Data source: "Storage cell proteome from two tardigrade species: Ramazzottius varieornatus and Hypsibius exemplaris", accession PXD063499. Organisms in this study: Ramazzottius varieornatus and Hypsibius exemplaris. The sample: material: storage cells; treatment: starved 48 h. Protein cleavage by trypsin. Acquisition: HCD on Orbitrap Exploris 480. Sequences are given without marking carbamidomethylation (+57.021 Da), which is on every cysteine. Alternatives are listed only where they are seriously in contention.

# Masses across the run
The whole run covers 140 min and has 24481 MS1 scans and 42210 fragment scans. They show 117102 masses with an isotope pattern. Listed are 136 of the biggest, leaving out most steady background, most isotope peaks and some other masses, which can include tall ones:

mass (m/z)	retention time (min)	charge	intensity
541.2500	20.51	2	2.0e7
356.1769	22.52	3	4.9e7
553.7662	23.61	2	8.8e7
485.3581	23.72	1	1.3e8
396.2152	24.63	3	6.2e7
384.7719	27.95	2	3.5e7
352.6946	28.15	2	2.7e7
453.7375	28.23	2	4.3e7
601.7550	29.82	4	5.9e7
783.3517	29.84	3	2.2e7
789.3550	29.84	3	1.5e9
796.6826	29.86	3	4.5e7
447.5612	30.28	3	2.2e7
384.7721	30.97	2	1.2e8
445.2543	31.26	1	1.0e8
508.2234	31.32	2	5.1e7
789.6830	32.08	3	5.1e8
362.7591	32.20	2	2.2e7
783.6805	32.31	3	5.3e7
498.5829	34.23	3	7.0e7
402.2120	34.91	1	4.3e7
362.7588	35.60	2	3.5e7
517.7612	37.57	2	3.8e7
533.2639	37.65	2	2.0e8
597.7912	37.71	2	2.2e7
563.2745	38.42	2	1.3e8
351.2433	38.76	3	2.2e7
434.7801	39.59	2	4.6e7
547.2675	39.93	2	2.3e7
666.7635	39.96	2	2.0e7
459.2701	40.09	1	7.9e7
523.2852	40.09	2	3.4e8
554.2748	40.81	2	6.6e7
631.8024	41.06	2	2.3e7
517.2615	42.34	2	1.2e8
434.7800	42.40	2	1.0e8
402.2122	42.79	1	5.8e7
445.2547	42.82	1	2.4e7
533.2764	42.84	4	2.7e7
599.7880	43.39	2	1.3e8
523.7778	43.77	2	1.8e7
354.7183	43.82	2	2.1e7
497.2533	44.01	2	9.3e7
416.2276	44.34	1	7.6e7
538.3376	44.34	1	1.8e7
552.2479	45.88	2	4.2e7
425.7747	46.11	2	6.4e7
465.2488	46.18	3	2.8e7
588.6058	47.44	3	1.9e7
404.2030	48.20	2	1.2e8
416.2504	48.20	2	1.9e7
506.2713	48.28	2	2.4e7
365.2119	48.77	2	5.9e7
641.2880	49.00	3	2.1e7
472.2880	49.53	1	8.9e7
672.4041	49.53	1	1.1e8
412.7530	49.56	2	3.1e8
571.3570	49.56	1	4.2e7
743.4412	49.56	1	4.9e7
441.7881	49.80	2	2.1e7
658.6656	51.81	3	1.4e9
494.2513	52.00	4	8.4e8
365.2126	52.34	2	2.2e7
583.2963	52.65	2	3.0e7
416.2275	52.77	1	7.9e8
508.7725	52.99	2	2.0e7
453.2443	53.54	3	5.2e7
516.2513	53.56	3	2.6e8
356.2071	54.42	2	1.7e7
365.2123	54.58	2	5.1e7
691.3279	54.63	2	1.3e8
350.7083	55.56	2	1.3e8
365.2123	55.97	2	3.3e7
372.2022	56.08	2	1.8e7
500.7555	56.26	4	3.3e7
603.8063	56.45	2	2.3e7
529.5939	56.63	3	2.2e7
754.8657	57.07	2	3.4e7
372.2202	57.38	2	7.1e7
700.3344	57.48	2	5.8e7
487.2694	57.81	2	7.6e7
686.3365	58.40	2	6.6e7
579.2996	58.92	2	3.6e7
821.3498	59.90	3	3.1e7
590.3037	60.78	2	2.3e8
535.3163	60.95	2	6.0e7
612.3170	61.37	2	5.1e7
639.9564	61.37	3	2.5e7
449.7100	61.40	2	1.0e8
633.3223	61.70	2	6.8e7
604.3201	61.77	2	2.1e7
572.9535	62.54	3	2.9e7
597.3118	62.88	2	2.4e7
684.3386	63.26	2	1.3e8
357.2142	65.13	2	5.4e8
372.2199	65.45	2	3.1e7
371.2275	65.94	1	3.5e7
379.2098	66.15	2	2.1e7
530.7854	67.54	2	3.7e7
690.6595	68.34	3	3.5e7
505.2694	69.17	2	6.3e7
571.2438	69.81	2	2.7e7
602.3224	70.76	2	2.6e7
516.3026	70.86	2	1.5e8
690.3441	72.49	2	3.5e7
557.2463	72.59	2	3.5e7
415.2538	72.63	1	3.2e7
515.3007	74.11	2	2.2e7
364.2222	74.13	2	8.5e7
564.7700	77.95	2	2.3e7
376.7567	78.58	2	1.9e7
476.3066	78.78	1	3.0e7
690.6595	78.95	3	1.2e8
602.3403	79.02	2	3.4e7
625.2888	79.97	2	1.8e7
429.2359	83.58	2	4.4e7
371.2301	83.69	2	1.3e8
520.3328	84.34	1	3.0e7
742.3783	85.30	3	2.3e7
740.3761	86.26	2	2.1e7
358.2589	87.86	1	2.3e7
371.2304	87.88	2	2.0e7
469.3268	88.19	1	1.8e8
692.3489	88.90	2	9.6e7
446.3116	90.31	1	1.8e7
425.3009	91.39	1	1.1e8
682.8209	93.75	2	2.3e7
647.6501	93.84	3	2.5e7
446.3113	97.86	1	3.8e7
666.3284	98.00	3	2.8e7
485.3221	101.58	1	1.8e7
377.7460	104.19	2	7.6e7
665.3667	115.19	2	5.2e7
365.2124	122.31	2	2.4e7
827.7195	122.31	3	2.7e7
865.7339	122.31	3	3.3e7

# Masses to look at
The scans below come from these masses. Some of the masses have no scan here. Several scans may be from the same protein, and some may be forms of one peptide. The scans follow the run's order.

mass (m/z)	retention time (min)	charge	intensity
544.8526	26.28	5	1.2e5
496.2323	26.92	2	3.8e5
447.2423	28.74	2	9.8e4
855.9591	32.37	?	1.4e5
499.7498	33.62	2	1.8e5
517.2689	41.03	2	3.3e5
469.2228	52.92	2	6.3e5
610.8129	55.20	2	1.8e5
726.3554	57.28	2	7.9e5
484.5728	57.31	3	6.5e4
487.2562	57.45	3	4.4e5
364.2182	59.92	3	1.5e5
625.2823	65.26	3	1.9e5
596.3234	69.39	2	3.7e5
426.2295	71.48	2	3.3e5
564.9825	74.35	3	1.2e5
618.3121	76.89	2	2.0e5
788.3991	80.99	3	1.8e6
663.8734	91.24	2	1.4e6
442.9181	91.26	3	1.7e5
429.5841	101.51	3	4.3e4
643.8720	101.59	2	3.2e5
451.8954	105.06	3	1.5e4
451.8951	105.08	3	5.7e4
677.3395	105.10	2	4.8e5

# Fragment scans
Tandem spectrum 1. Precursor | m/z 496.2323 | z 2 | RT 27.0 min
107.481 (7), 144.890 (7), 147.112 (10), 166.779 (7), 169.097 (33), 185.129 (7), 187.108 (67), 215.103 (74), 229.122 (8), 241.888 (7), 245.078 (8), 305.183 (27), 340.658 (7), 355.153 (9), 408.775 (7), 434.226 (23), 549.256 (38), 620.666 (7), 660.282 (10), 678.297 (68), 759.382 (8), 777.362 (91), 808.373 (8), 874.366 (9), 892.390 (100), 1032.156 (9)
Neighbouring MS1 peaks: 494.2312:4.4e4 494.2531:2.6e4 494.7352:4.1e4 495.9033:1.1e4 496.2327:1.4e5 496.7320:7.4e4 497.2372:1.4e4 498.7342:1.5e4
Top hit: VDVEDEGTK (prob. 0.99)
What each peak is:
147.11  y(1)+
187.11  a(2)+
215.10  b(2)+
245.08  int. ED
305.18  y(3)+
434.23  y(4)+
549.26  y(5)+
660.28  y(6)-H2O+
678.30  y(6)+
777.36  y(7)+
892.39  y(8)+

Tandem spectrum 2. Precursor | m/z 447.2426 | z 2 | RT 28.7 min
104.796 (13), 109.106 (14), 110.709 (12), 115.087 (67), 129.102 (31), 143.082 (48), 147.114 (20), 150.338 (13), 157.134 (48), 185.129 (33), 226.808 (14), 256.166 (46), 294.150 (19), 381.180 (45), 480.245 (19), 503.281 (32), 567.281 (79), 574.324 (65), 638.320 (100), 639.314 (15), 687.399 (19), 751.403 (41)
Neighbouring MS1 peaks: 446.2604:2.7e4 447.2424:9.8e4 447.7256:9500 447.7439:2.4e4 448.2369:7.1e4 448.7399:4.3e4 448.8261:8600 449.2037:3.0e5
Top hit: AALASVSM(ox)K (prob. 0.99)
What each peak is:
115.09  a(2)+
129.10  y(1)-H2O+
143.08  b(2)+
147.11  y(1)+
157.13  int. AL-CO
185.13  int. AL
256.17  b(3)+
294.15  y(2)+
381.18  y(3)+
480.25  y(4)+
503.28  y(5)-CH4SO+
567.28  y(5)+
574.32  y(6)-CH4SO+
638.32  y(6)+
751.40  y(7)+

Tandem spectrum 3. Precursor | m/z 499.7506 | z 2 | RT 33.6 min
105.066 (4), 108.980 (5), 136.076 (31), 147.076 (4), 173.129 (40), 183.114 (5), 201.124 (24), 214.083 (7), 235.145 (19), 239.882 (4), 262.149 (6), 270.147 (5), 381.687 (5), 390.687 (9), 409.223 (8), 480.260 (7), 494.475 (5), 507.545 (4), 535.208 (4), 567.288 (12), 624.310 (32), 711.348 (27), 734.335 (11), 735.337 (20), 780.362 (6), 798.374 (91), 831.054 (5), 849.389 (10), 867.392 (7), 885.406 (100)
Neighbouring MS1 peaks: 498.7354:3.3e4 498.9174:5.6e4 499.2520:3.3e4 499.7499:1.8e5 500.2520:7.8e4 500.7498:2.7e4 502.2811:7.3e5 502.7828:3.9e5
Top hit: ISSSGSAFSR (prob. 0.99)
What each peak is:
173.13  a(2)+
183.11  b(2)-H2O+
201.12  b(2)+
262.15  y(2)+
270.15  b(3)-H2O+
390.69  y(8)-H2O++
409.22  y(3)+
480.26  y(4)+
567.29  y(5)+
624.31  y(6)+
711.35  y(7)+
780.36  y(8)-H2O+
798.37  y(8)+
867.39  y(9)-H2O+
885.41  y(9)+

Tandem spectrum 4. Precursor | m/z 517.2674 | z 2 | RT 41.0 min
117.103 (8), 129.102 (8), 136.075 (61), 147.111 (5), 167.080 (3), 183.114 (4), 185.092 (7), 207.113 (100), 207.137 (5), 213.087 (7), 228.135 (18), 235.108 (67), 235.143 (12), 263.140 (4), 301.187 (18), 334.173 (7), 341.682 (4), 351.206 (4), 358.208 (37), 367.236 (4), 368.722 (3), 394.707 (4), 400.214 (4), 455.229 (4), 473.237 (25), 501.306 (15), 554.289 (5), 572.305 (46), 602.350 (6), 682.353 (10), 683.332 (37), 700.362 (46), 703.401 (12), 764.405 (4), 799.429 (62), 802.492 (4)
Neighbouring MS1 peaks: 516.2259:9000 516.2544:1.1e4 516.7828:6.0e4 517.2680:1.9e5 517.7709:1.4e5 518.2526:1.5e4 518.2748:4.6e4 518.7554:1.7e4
Top hit: AYVQVDGPGK (prob. 0.99)
What each peak is:
129.10  y(1)-H2O+
136.08  immonium Y
147.11  y(1)+
207.11  a(2)+
228.14  int. VQ
235.11  b(2)+
235.14  int. YV-CO
263.14  int. YV
301.19  y(3)+
334.17  b(3)+
341.68  y(7)-H2O++
358.21  y(4)+
400.21  y(8)++
455.23  y(5)-H2O+
473.24  y(5)+
554.29  y(6)-H2O+
572.31  y(6)+
682.35  y(7)-H2O+
683.33  y(7)-NH3+
700.36  y(7)+
799.43  y(8)+

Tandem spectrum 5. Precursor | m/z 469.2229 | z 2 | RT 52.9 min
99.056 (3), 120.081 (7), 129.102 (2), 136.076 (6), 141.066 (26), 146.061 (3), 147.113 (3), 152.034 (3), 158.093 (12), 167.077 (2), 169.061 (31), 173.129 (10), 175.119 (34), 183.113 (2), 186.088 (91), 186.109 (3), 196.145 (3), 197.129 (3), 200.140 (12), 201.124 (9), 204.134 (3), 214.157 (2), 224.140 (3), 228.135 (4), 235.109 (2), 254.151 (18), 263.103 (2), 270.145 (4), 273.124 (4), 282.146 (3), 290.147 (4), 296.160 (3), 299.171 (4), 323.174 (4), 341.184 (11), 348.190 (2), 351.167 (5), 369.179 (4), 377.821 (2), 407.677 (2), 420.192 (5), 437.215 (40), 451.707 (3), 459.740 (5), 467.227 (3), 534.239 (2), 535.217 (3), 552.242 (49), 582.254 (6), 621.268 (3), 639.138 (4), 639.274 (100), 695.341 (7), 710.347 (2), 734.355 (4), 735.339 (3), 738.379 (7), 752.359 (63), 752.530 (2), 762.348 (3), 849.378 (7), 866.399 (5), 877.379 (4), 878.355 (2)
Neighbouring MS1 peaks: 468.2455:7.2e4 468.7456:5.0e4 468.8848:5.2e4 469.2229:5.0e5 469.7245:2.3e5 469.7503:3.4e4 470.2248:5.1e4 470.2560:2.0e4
Top hit: ANLSDFDR (prob. 0.99)
What each peak is:
120.08  immonium F
158.09  a(2)+
169.06  b(2)-NH3+
173.13  int. LS-CO
175.12  y(1)+
183.11  int. LS-H2O
186.09  b(2)+
200.14  int. NL-CO
201.12  int. LS
228.14  int. NL
235.11  int. DF-CO
263.10  int. DF
282.15  b(3)-NH3+
290.15  y(2)+
299.17  b(3)+
369.18  b(4)-NH3+
420.19  y(3)-NH3+
437.22  y(3)+
535.22  y(4)-NH3+
552.24  y(4)+
621.27  y(5)-H2O+
639.27  y(5)+
734.36  y(6)-H2O+
735.34  y(6)-NH3+
752.36  y(6)+
849.38  y(7)-NH3+
866.40  y(7)+

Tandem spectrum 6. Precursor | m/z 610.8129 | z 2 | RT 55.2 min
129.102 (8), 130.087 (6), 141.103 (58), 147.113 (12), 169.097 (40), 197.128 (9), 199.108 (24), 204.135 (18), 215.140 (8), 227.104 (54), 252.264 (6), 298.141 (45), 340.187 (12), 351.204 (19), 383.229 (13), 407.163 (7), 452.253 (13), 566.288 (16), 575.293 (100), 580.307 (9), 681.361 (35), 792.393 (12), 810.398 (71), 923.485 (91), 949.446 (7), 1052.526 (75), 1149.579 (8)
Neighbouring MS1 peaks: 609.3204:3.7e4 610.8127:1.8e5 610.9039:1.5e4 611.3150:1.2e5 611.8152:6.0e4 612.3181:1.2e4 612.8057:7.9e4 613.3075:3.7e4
Top hit: APEIETQTFGK (prob. 0.99)
What each peak is:
129.10  y(1)-H2O+
130.09  y(1)-NH3+
141.10  a(2)+
147.11  y(1)+
169.10  b(2)+
199.11  int. PE-CO
204.14  y(2)+
227.10  int. PE
298.14  b(3)+
340.19  int. PEI
351.20  y(3)+
452.25  y(4)+
566.29  y(10)-H2O++
575.29  y(10)++
580.31  y(5)+
681.36  y(6)+
792.39  y(7)-H2O+
810.40  y(7)+
923.49  y(8)+
1052.53  y(9)+
1149.58  y(10)+

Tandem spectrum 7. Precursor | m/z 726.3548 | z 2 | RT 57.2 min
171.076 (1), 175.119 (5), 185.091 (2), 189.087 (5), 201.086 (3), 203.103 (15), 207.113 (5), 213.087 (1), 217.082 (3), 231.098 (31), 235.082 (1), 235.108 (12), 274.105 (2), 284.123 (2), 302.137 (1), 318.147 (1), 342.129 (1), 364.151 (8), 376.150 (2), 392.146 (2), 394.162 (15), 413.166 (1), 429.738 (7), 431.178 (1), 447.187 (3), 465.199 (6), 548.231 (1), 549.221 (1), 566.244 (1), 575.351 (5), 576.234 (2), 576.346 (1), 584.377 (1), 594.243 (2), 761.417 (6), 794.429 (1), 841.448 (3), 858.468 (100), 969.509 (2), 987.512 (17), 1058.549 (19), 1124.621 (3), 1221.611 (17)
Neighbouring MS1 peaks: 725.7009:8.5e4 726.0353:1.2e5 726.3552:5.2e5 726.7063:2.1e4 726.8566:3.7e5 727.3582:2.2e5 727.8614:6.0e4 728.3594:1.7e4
Top hit: TEYAEPGESTLVR (prob. 0.99)
What each peak is:
171.08  int. ST-H2O
175.12  y(1)+
189.09  int. ST
201.09  int. AE
203.10  a(2)+
207.11  int. YA-CO
213.09  b(2)-H2O+
217.08  int. ES
231.10  b(2)+
235.11  int. YA
274.11  int. GES
284.12  int. EPG
364.15  int. EYA
376.15  b(3)-H2O+
394.16  b(3)+
413.17  int. EPGE
429.74  y(8)++
447.19  b(4)-H2O+
465.20  b(4)+
566.24  a(5)+
575.35  y(5)+
576.23  b(5)-H2O+
594.24  b(5)+
761.42  y(7)+
841.45  y(8)-NH3+
858.47  y(8)+
969.51  y(9)-H2O+
987.51  y(9)+
1058.55  y(10)+
1221.61  y(11)+

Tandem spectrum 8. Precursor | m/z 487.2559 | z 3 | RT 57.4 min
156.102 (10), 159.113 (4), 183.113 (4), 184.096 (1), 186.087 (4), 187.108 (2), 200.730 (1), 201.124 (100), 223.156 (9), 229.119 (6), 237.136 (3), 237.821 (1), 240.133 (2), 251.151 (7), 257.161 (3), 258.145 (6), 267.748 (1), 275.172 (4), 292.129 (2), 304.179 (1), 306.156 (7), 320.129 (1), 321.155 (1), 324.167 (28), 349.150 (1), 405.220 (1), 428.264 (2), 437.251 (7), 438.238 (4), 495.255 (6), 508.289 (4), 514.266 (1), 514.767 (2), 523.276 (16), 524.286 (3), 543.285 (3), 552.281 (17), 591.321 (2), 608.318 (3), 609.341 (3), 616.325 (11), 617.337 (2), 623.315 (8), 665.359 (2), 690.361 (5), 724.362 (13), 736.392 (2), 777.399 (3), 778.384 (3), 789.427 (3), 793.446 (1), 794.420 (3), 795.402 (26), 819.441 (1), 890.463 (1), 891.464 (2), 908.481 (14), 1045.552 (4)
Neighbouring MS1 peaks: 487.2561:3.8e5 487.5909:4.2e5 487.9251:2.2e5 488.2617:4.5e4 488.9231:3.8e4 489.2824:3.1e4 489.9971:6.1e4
Top hit: DISVHIATAGGYQK (prob. 0.99)
What each peak is:
159.11  int. SV-CO
186.09  int. AGG
187.11  int. SV
201.12  a(2)+
223.16  int. HI-CO
229.12  b(2)+
237.14  int. VH
251.15  int. HI
257.16  y(2)-H2O+
258.15  y(2)-NH3+
275.17  y(2)+
292.13  int. YQ
306.16  int. SVH-H2O
324.17  int. SVH
349.15  int. GYQ
437.25  int. ISVH
438.24  y(3)+
495.26  y(4)+
514.27  y(10)-H2O++
514.77  y(10)-NH3++
523.28  y(10)++
524.29  a(5)+
552.28  b(5)+
616.33  y(12)++
623.32  y(6)+
665.36  b(6)+
724.36  y(7)+
736.39  b(7)+
777.40  y(8)-H2O+
778.38  y(8)-NH3+
795.40  y(8)+
819.44  b(8)-H2O+
890.46  b(9)-H2O+
891.46  y(9)-NH3+
908.48  b(9)+
1045.55  y(10)+

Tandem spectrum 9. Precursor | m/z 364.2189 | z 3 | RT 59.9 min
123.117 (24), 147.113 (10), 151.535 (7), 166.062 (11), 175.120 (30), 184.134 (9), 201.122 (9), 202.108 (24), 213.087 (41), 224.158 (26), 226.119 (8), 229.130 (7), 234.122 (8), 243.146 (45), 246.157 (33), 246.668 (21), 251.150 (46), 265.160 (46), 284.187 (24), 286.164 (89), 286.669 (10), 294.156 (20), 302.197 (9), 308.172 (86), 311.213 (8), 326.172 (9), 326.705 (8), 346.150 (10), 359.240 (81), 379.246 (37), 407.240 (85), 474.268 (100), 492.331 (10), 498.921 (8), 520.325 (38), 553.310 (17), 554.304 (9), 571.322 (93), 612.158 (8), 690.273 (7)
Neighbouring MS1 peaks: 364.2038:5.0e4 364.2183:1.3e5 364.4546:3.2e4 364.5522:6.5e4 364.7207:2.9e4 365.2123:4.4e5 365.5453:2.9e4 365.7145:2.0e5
Top hit: LHGVIPDLAR (prob. 0.99)
What each peak is:
175.12  y(1)+
213.09  int. PD
229.13  y(2)-NH3+
246.16  y(2)+
251.15  b(2)+
286.16  y(5)++
294.16  int. HGV
308.17  b(3)+
326.17  int. IPD
359.24  y(3)+
379.25  a(4)+
407.24  b(4)+
474.27  y(4)+
492.33  a(5)+
520.33  b(5)+
553.31  y(5)-H2O+
571.32  y(5)+

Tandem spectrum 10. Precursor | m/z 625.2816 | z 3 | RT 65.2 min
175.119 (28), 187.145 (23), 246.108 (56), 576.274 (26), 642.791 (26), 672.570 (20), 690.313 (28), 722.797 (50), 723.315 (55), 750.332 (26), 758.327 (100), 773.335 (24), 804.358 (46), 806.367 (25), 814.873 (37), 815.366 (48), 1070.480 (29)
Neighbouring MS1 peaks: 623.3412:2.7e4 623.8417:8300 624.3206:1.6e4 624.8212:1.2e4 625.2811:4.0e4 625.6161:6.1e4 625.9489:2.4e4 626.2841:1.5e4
Top hit: no confident match

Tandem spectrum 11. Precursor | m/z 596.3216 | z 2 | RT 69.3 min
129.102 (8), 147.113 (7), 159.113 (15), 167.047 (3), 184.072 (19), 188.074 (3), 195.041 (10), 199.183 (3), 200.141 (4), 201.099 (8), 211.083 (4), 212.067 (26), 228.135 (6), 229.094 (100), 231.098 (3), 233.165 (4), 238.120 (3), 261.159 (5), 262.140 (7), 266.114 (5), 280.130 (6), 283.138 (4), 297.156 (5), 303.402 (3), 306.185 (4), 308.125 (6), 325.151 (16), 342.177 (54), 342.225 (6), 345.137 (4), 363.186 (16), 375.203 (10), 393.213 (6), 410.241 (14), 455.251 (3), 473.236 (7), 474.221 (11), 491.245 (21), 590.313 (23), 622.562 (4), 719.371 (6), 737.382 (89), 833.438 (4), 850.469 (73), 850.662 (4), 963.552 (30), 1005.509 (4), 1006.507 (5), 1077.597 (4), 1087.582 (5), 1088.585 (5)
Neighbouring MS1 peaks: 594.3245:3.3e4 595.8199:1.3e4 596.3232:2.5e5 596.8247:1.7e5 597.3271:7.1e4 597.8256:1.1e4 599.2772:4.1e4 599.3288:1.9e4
Top hit: NNLIFVQTDK (prob. 0.99)
What each peak is:
129.10  y(1)-H2O+
147.11  y(1)+
200.14  int. NL-CO
201.10  a(2)+
211.08  b(2)-H2O+
212.07  b(2)-NH3+
228.14  int. NL
229.09  b(2)+
233.17  int. IF-CO
261.16  int. IF
262.14  y(2)+
325.15  b(3)-NH3+
342.18  b(3)+
363.19  y(3)+
375.20  int. FVQ
473.24  y(4)-H2O+
474.22  y(4)-NH3+
491.25  y(4)+
590.31  y(5)+
719.37  y(6)-H2O+
737.38  y(6)+
833.44  y(7)-NH3+
850.47  y(7)+
963.55  y(8)+
1077.60  y(9)+

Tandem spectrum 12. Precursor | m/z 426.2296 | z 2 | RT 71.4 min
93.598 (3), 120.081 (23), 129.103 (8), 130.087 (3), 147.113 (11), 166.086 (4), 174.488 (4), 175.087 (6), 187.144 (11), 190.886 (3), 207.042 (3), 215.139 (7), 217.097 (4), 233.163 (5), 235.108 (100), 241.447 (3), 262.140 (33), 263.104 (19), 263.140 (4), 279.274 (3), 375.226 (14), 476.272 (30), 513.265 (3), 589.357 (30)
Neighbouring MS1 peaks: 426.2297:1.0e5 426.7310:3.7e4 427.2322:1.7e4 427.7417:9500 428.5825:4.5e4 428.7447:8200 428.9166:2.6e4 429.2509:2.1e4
Top hit: DFITIDK (prob. 0.95)
What each peak is:
120.08  immonium F
129.10  y(1)-H2O+
130.09  y(1)-NH3+
147.11  y(1)+
187.14  int. IT-CO
215.14  int. IT
235.11  a(2)+
262.14  y(2)+
263.10  b(2)+
375.23  y(3)+
476.27  y(4)+
589.36  y(5)+

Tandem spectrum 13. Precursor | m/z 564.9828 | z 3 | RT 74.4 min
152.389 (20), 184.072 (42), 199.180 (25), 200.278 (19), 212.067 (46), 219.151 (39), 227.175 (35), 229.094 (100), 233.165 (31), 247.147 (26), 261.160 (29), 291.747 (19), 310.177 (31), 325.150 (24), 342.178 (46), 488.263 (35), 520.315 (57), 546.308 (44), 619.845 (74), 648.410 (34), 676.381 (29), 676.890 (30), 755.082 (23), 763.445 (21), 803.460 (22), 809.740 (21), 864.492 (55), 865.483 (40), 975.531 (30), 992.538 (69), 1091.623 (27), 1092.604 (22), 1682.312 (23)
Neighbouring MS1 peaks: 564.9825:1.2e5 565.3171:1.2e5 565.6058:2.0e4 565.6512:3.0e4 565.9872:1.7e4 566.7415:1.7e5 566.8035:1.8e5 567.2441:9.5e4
Compared with scan 11, this peptide measures about 501.30 Da heavier. The peaks in common include that scan's b(2)+ and b(3)+. Shifted by that mass: scan 11's y(1)+ to 648.41 (y(5)+ here), y(2)+ to 763.45 (y(6)+ here), y(3)+ to 864.49 (y(7)+ here), y(4)+ to 992.54 (y(8)+ here), y(5)+ to 1091.62 (y(9)+ here).
Top hit: NNLIFVQTDKPLYK (prob. 0.99)
What each peak is:
199.18  int. LI-CO
212.07  b(2)-NH3+
219.15  int. FV-CO
227.18  int. LI
229.09  b(2)+
233.17  int. IF-CO
247.15  int. FV
261.16  int. IF
310.18  y(2)+
325.15  b(3)-NH3+
342.18  b(3)+
488.26  y(8)-NH3++
520.32  y(4)+
546.31  y(9)++
619.85  y(10)++
648.41  y(5)+
676.38  y(11)++
763.45  y(6)+
864.49  y(7)+
975.53  y(8)-NH3+
992.54  y(8)+
1091.62  y(9)+

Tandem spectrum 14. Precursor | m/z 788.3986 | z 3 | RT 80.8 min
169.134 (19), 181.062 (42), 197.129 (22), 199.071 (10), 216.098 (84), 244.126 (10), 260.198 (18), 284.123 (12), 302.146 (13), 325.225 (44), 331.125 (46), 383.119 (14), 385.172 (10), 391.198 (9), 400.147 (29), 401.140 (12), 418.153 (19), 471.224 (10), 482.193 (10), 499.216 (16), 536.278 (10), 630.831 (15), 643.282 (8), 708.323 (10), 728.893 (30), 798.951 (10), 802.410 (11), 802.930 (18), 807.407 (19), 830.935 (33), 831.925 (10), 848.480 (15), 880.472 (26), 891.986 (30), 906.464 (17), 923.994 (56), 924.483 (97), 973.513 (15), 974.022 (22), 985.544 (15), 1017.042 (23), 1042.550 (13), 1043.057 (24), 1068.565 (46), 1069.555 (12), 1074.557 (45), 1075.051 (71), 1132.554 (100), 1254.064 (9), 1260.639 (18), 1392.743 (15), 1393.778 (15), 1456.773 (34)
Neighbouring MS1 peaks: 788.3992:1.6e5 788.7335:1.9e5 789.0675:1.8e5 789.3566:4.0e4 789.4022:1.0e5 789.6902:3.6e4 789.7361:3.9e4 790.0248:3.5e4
Top hit: SQDSVSVGFPVKPEVVGDM(ox)EIK (prob. 0.99)
What each peak is:
169.13  int. PV-CO
197.13  int. PV
199.07  b(2)-NH3+
216.10  b(2)+
260.20  y(2)+
325.23  int. PVK
331.13  b(3)+
391.20  int. SVGF
400.15  b(4)-H2O+
418.15  b(4)+
499.22  b(5)-H2O+
536.28  y(4)+
630.83  y(11)++
708.32  y(6)+
728.89  y(13)++
802.41  y(14)++
807.41  y(7)+
830.94  y(15)++
880.47  y(16)++
891.99  y(17)-CH4SO++
906.46  y(8)+
923.99  y(17)++
973.51  y(18)++
974.02  y(18)++ M+1
1017.04  y(19)++
1042.55  y(20)-CH4SO++
1043.06  y(20)-CH4SO++ M+1
1068.57  y(10)-CH4SO+
1074.56  y(20)++
1075.05  y(20)++ M+1
1132.55  y(10)+
1260.64  y(11)+
1456.77  y(13)+

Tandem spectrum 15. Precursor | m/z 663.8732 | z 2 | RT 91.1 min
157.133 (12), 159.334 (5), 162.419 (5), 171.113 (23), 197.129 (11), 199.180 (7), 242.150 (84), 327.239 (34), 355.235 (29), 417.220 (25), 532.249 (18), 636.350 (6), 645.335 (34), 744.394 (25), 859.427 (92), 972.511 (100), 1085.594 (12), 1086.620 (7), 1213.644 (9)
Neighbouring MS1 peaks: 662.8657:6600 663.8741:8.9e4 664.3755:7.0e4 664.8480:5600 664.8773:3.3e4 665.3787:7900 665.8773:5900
Top hit: LGAIIDVIDQNR (prob. 0.99)
What each peak is:
171.11  b(2)+
242.15  b(3)+
327.24  a(4)+
355.24  b(4)+
417.22  y(3)+
532.25  y(4)+
645.34  y(5)+
744.39  y(6)+
859.43  y(7)+
972.51  y(8)+
1085.59  y(9)+
1213.64  y(11)+

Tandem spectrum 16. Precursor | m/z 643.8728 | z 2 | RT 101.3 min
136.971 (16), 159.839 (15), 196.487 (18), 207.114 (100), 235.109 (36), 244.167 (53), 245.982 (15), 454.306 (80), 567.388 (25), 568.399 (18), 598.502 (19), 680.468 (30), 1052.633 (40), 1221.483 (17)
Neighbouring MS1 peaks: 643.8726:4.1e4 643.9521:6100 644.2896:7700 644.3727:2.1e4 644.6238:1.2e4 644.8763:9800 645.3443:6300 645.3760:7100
Top hit: SFSADVLIPLPK (prob. 0.90)
What each peak is:
207.11  a(2)+
235.11  b(2)+
244.17  y(2)+
454.31  y(4)+
567.39  y(5)+
680.47  y(6)+
1052.63  y(10)+

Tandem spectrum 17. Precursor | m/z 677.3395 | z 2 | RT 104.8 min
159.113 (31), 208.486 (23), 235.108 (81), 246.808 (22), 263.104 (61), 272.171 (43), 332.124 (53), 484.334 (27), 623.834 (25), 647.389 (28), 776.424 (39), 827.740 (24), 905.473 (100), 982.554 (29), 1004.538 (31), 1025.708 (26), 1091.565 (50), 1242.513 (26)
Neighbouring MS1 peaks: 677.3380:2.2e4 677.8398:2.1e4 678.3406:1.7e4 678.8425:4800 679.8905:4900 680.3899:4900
Top hit: DFSVEEYVLPR (prob. 0.99)
What each peak is:
235.11  a(2)+
263.10  b(2)+
272.17  y(2)+
332.12  b(3)-H2O+
484.33  y(4)+
647.39  y(5)+
776.42  y(6)+
905.47  y(7)+
1004.54  y(8)+
1091.57  y(9)+

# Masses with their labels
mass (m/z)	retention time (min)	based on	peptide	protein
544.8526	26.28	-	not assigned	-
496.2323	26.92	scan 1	VDVEDEGTK	TEP1-F (A0A1W0WV32)
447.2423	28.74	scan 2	AALASVSM(ox)K	TEP1-F (A0A1W0WV32)
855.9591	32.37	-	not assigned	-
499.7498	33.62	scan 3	ISSSGSAFSR	TEP1-F (A0A1W0WV32)
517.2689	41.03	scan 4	AYVQVDGPGK	TEP1-F (A0A1W0WV32)
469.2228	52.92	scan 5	ANLSDFDR	Large ribosomal subunit protein eL14 (A0A1W0X483)
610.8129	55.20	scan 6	APEIETQTFGK	TEP1-F (A0A1W0WV32)
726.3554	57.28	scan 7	TEYAEPGESTLVR	TEP1-F (A0A1W0WV32)
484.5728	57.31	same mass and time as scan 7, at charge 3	TEYAEPGESTLVR	TEP1-F (A0A1W0WV32)
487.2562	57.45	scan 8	DISVHIATAGGYQK	TEP1-F (A0A1W0WV32)
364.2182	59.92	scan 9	LHGVIPDLAR	TEP1-F (A0A1W0WV32)
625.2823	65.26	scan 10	not assigned	-
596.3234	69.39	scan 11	NNLIFVQTDK	TEP1-F (A0A1W0WV32)
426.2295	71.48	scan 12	DFITIDK	TEP1-F (A0A1W0WV32)
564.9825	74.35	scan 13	NNLIFVQTDKPLYK	TEP1-F (A0A1W0WV32)
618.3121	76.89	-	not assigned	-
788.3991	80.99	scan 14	SQDSVSVGFPVKPEVVGDM(ox)EIK	TEP1-F (A0A1W0WV32)
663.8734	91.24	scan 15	LGAIIDVIDQNR	Large ribosomal subunit protein eL14 (A0A1W0X483)
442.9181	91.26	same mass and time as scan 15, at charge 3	LGAIIDVIDQNR	Large ribosomal subunit protein eL14 (A0A1W0X483)
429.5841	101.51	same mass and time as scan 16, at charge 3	SFSADVLIPLPK	TEP1-F (A0A1W0WV32)
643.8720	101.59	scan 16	SFSADVLIPLPK	TEP1-F (A0A1W0WV32)
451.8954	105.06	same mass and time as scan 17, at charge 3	DFSVEEYVLPR	TEP1-F (A0A1W0WV32)
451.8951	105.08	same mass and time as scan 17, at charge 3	DFSVEEYVLPR	TEP1-F (A0A1W0WV32)
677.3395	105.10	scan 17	DFSVEEYVLPR	TEP1-F (A0A1W0WV32)

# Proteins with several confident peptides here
- Scans 1, 2, 3, 4, 6, 7, 8, 9, 11, 12, 13, 14, 16 and 17: 14 peptides of TEP1-F (BV898_06922, A0A1W0WV32). These scans cover residues 151-164, 251-261, 297-306, 369-377, 423-432, 594-606, 869-890, 930-941, 1057-1063, 1184-1194, 1268-1281 and 1386-1404 of its 1461 residues.
- Scans 5 and 15: 2 peptides of Large ribosomal subunit protein eL14 (BV898_03742, A0A1W0X483). These scans cover residues 24-35 and 100-107 of its 180 residues.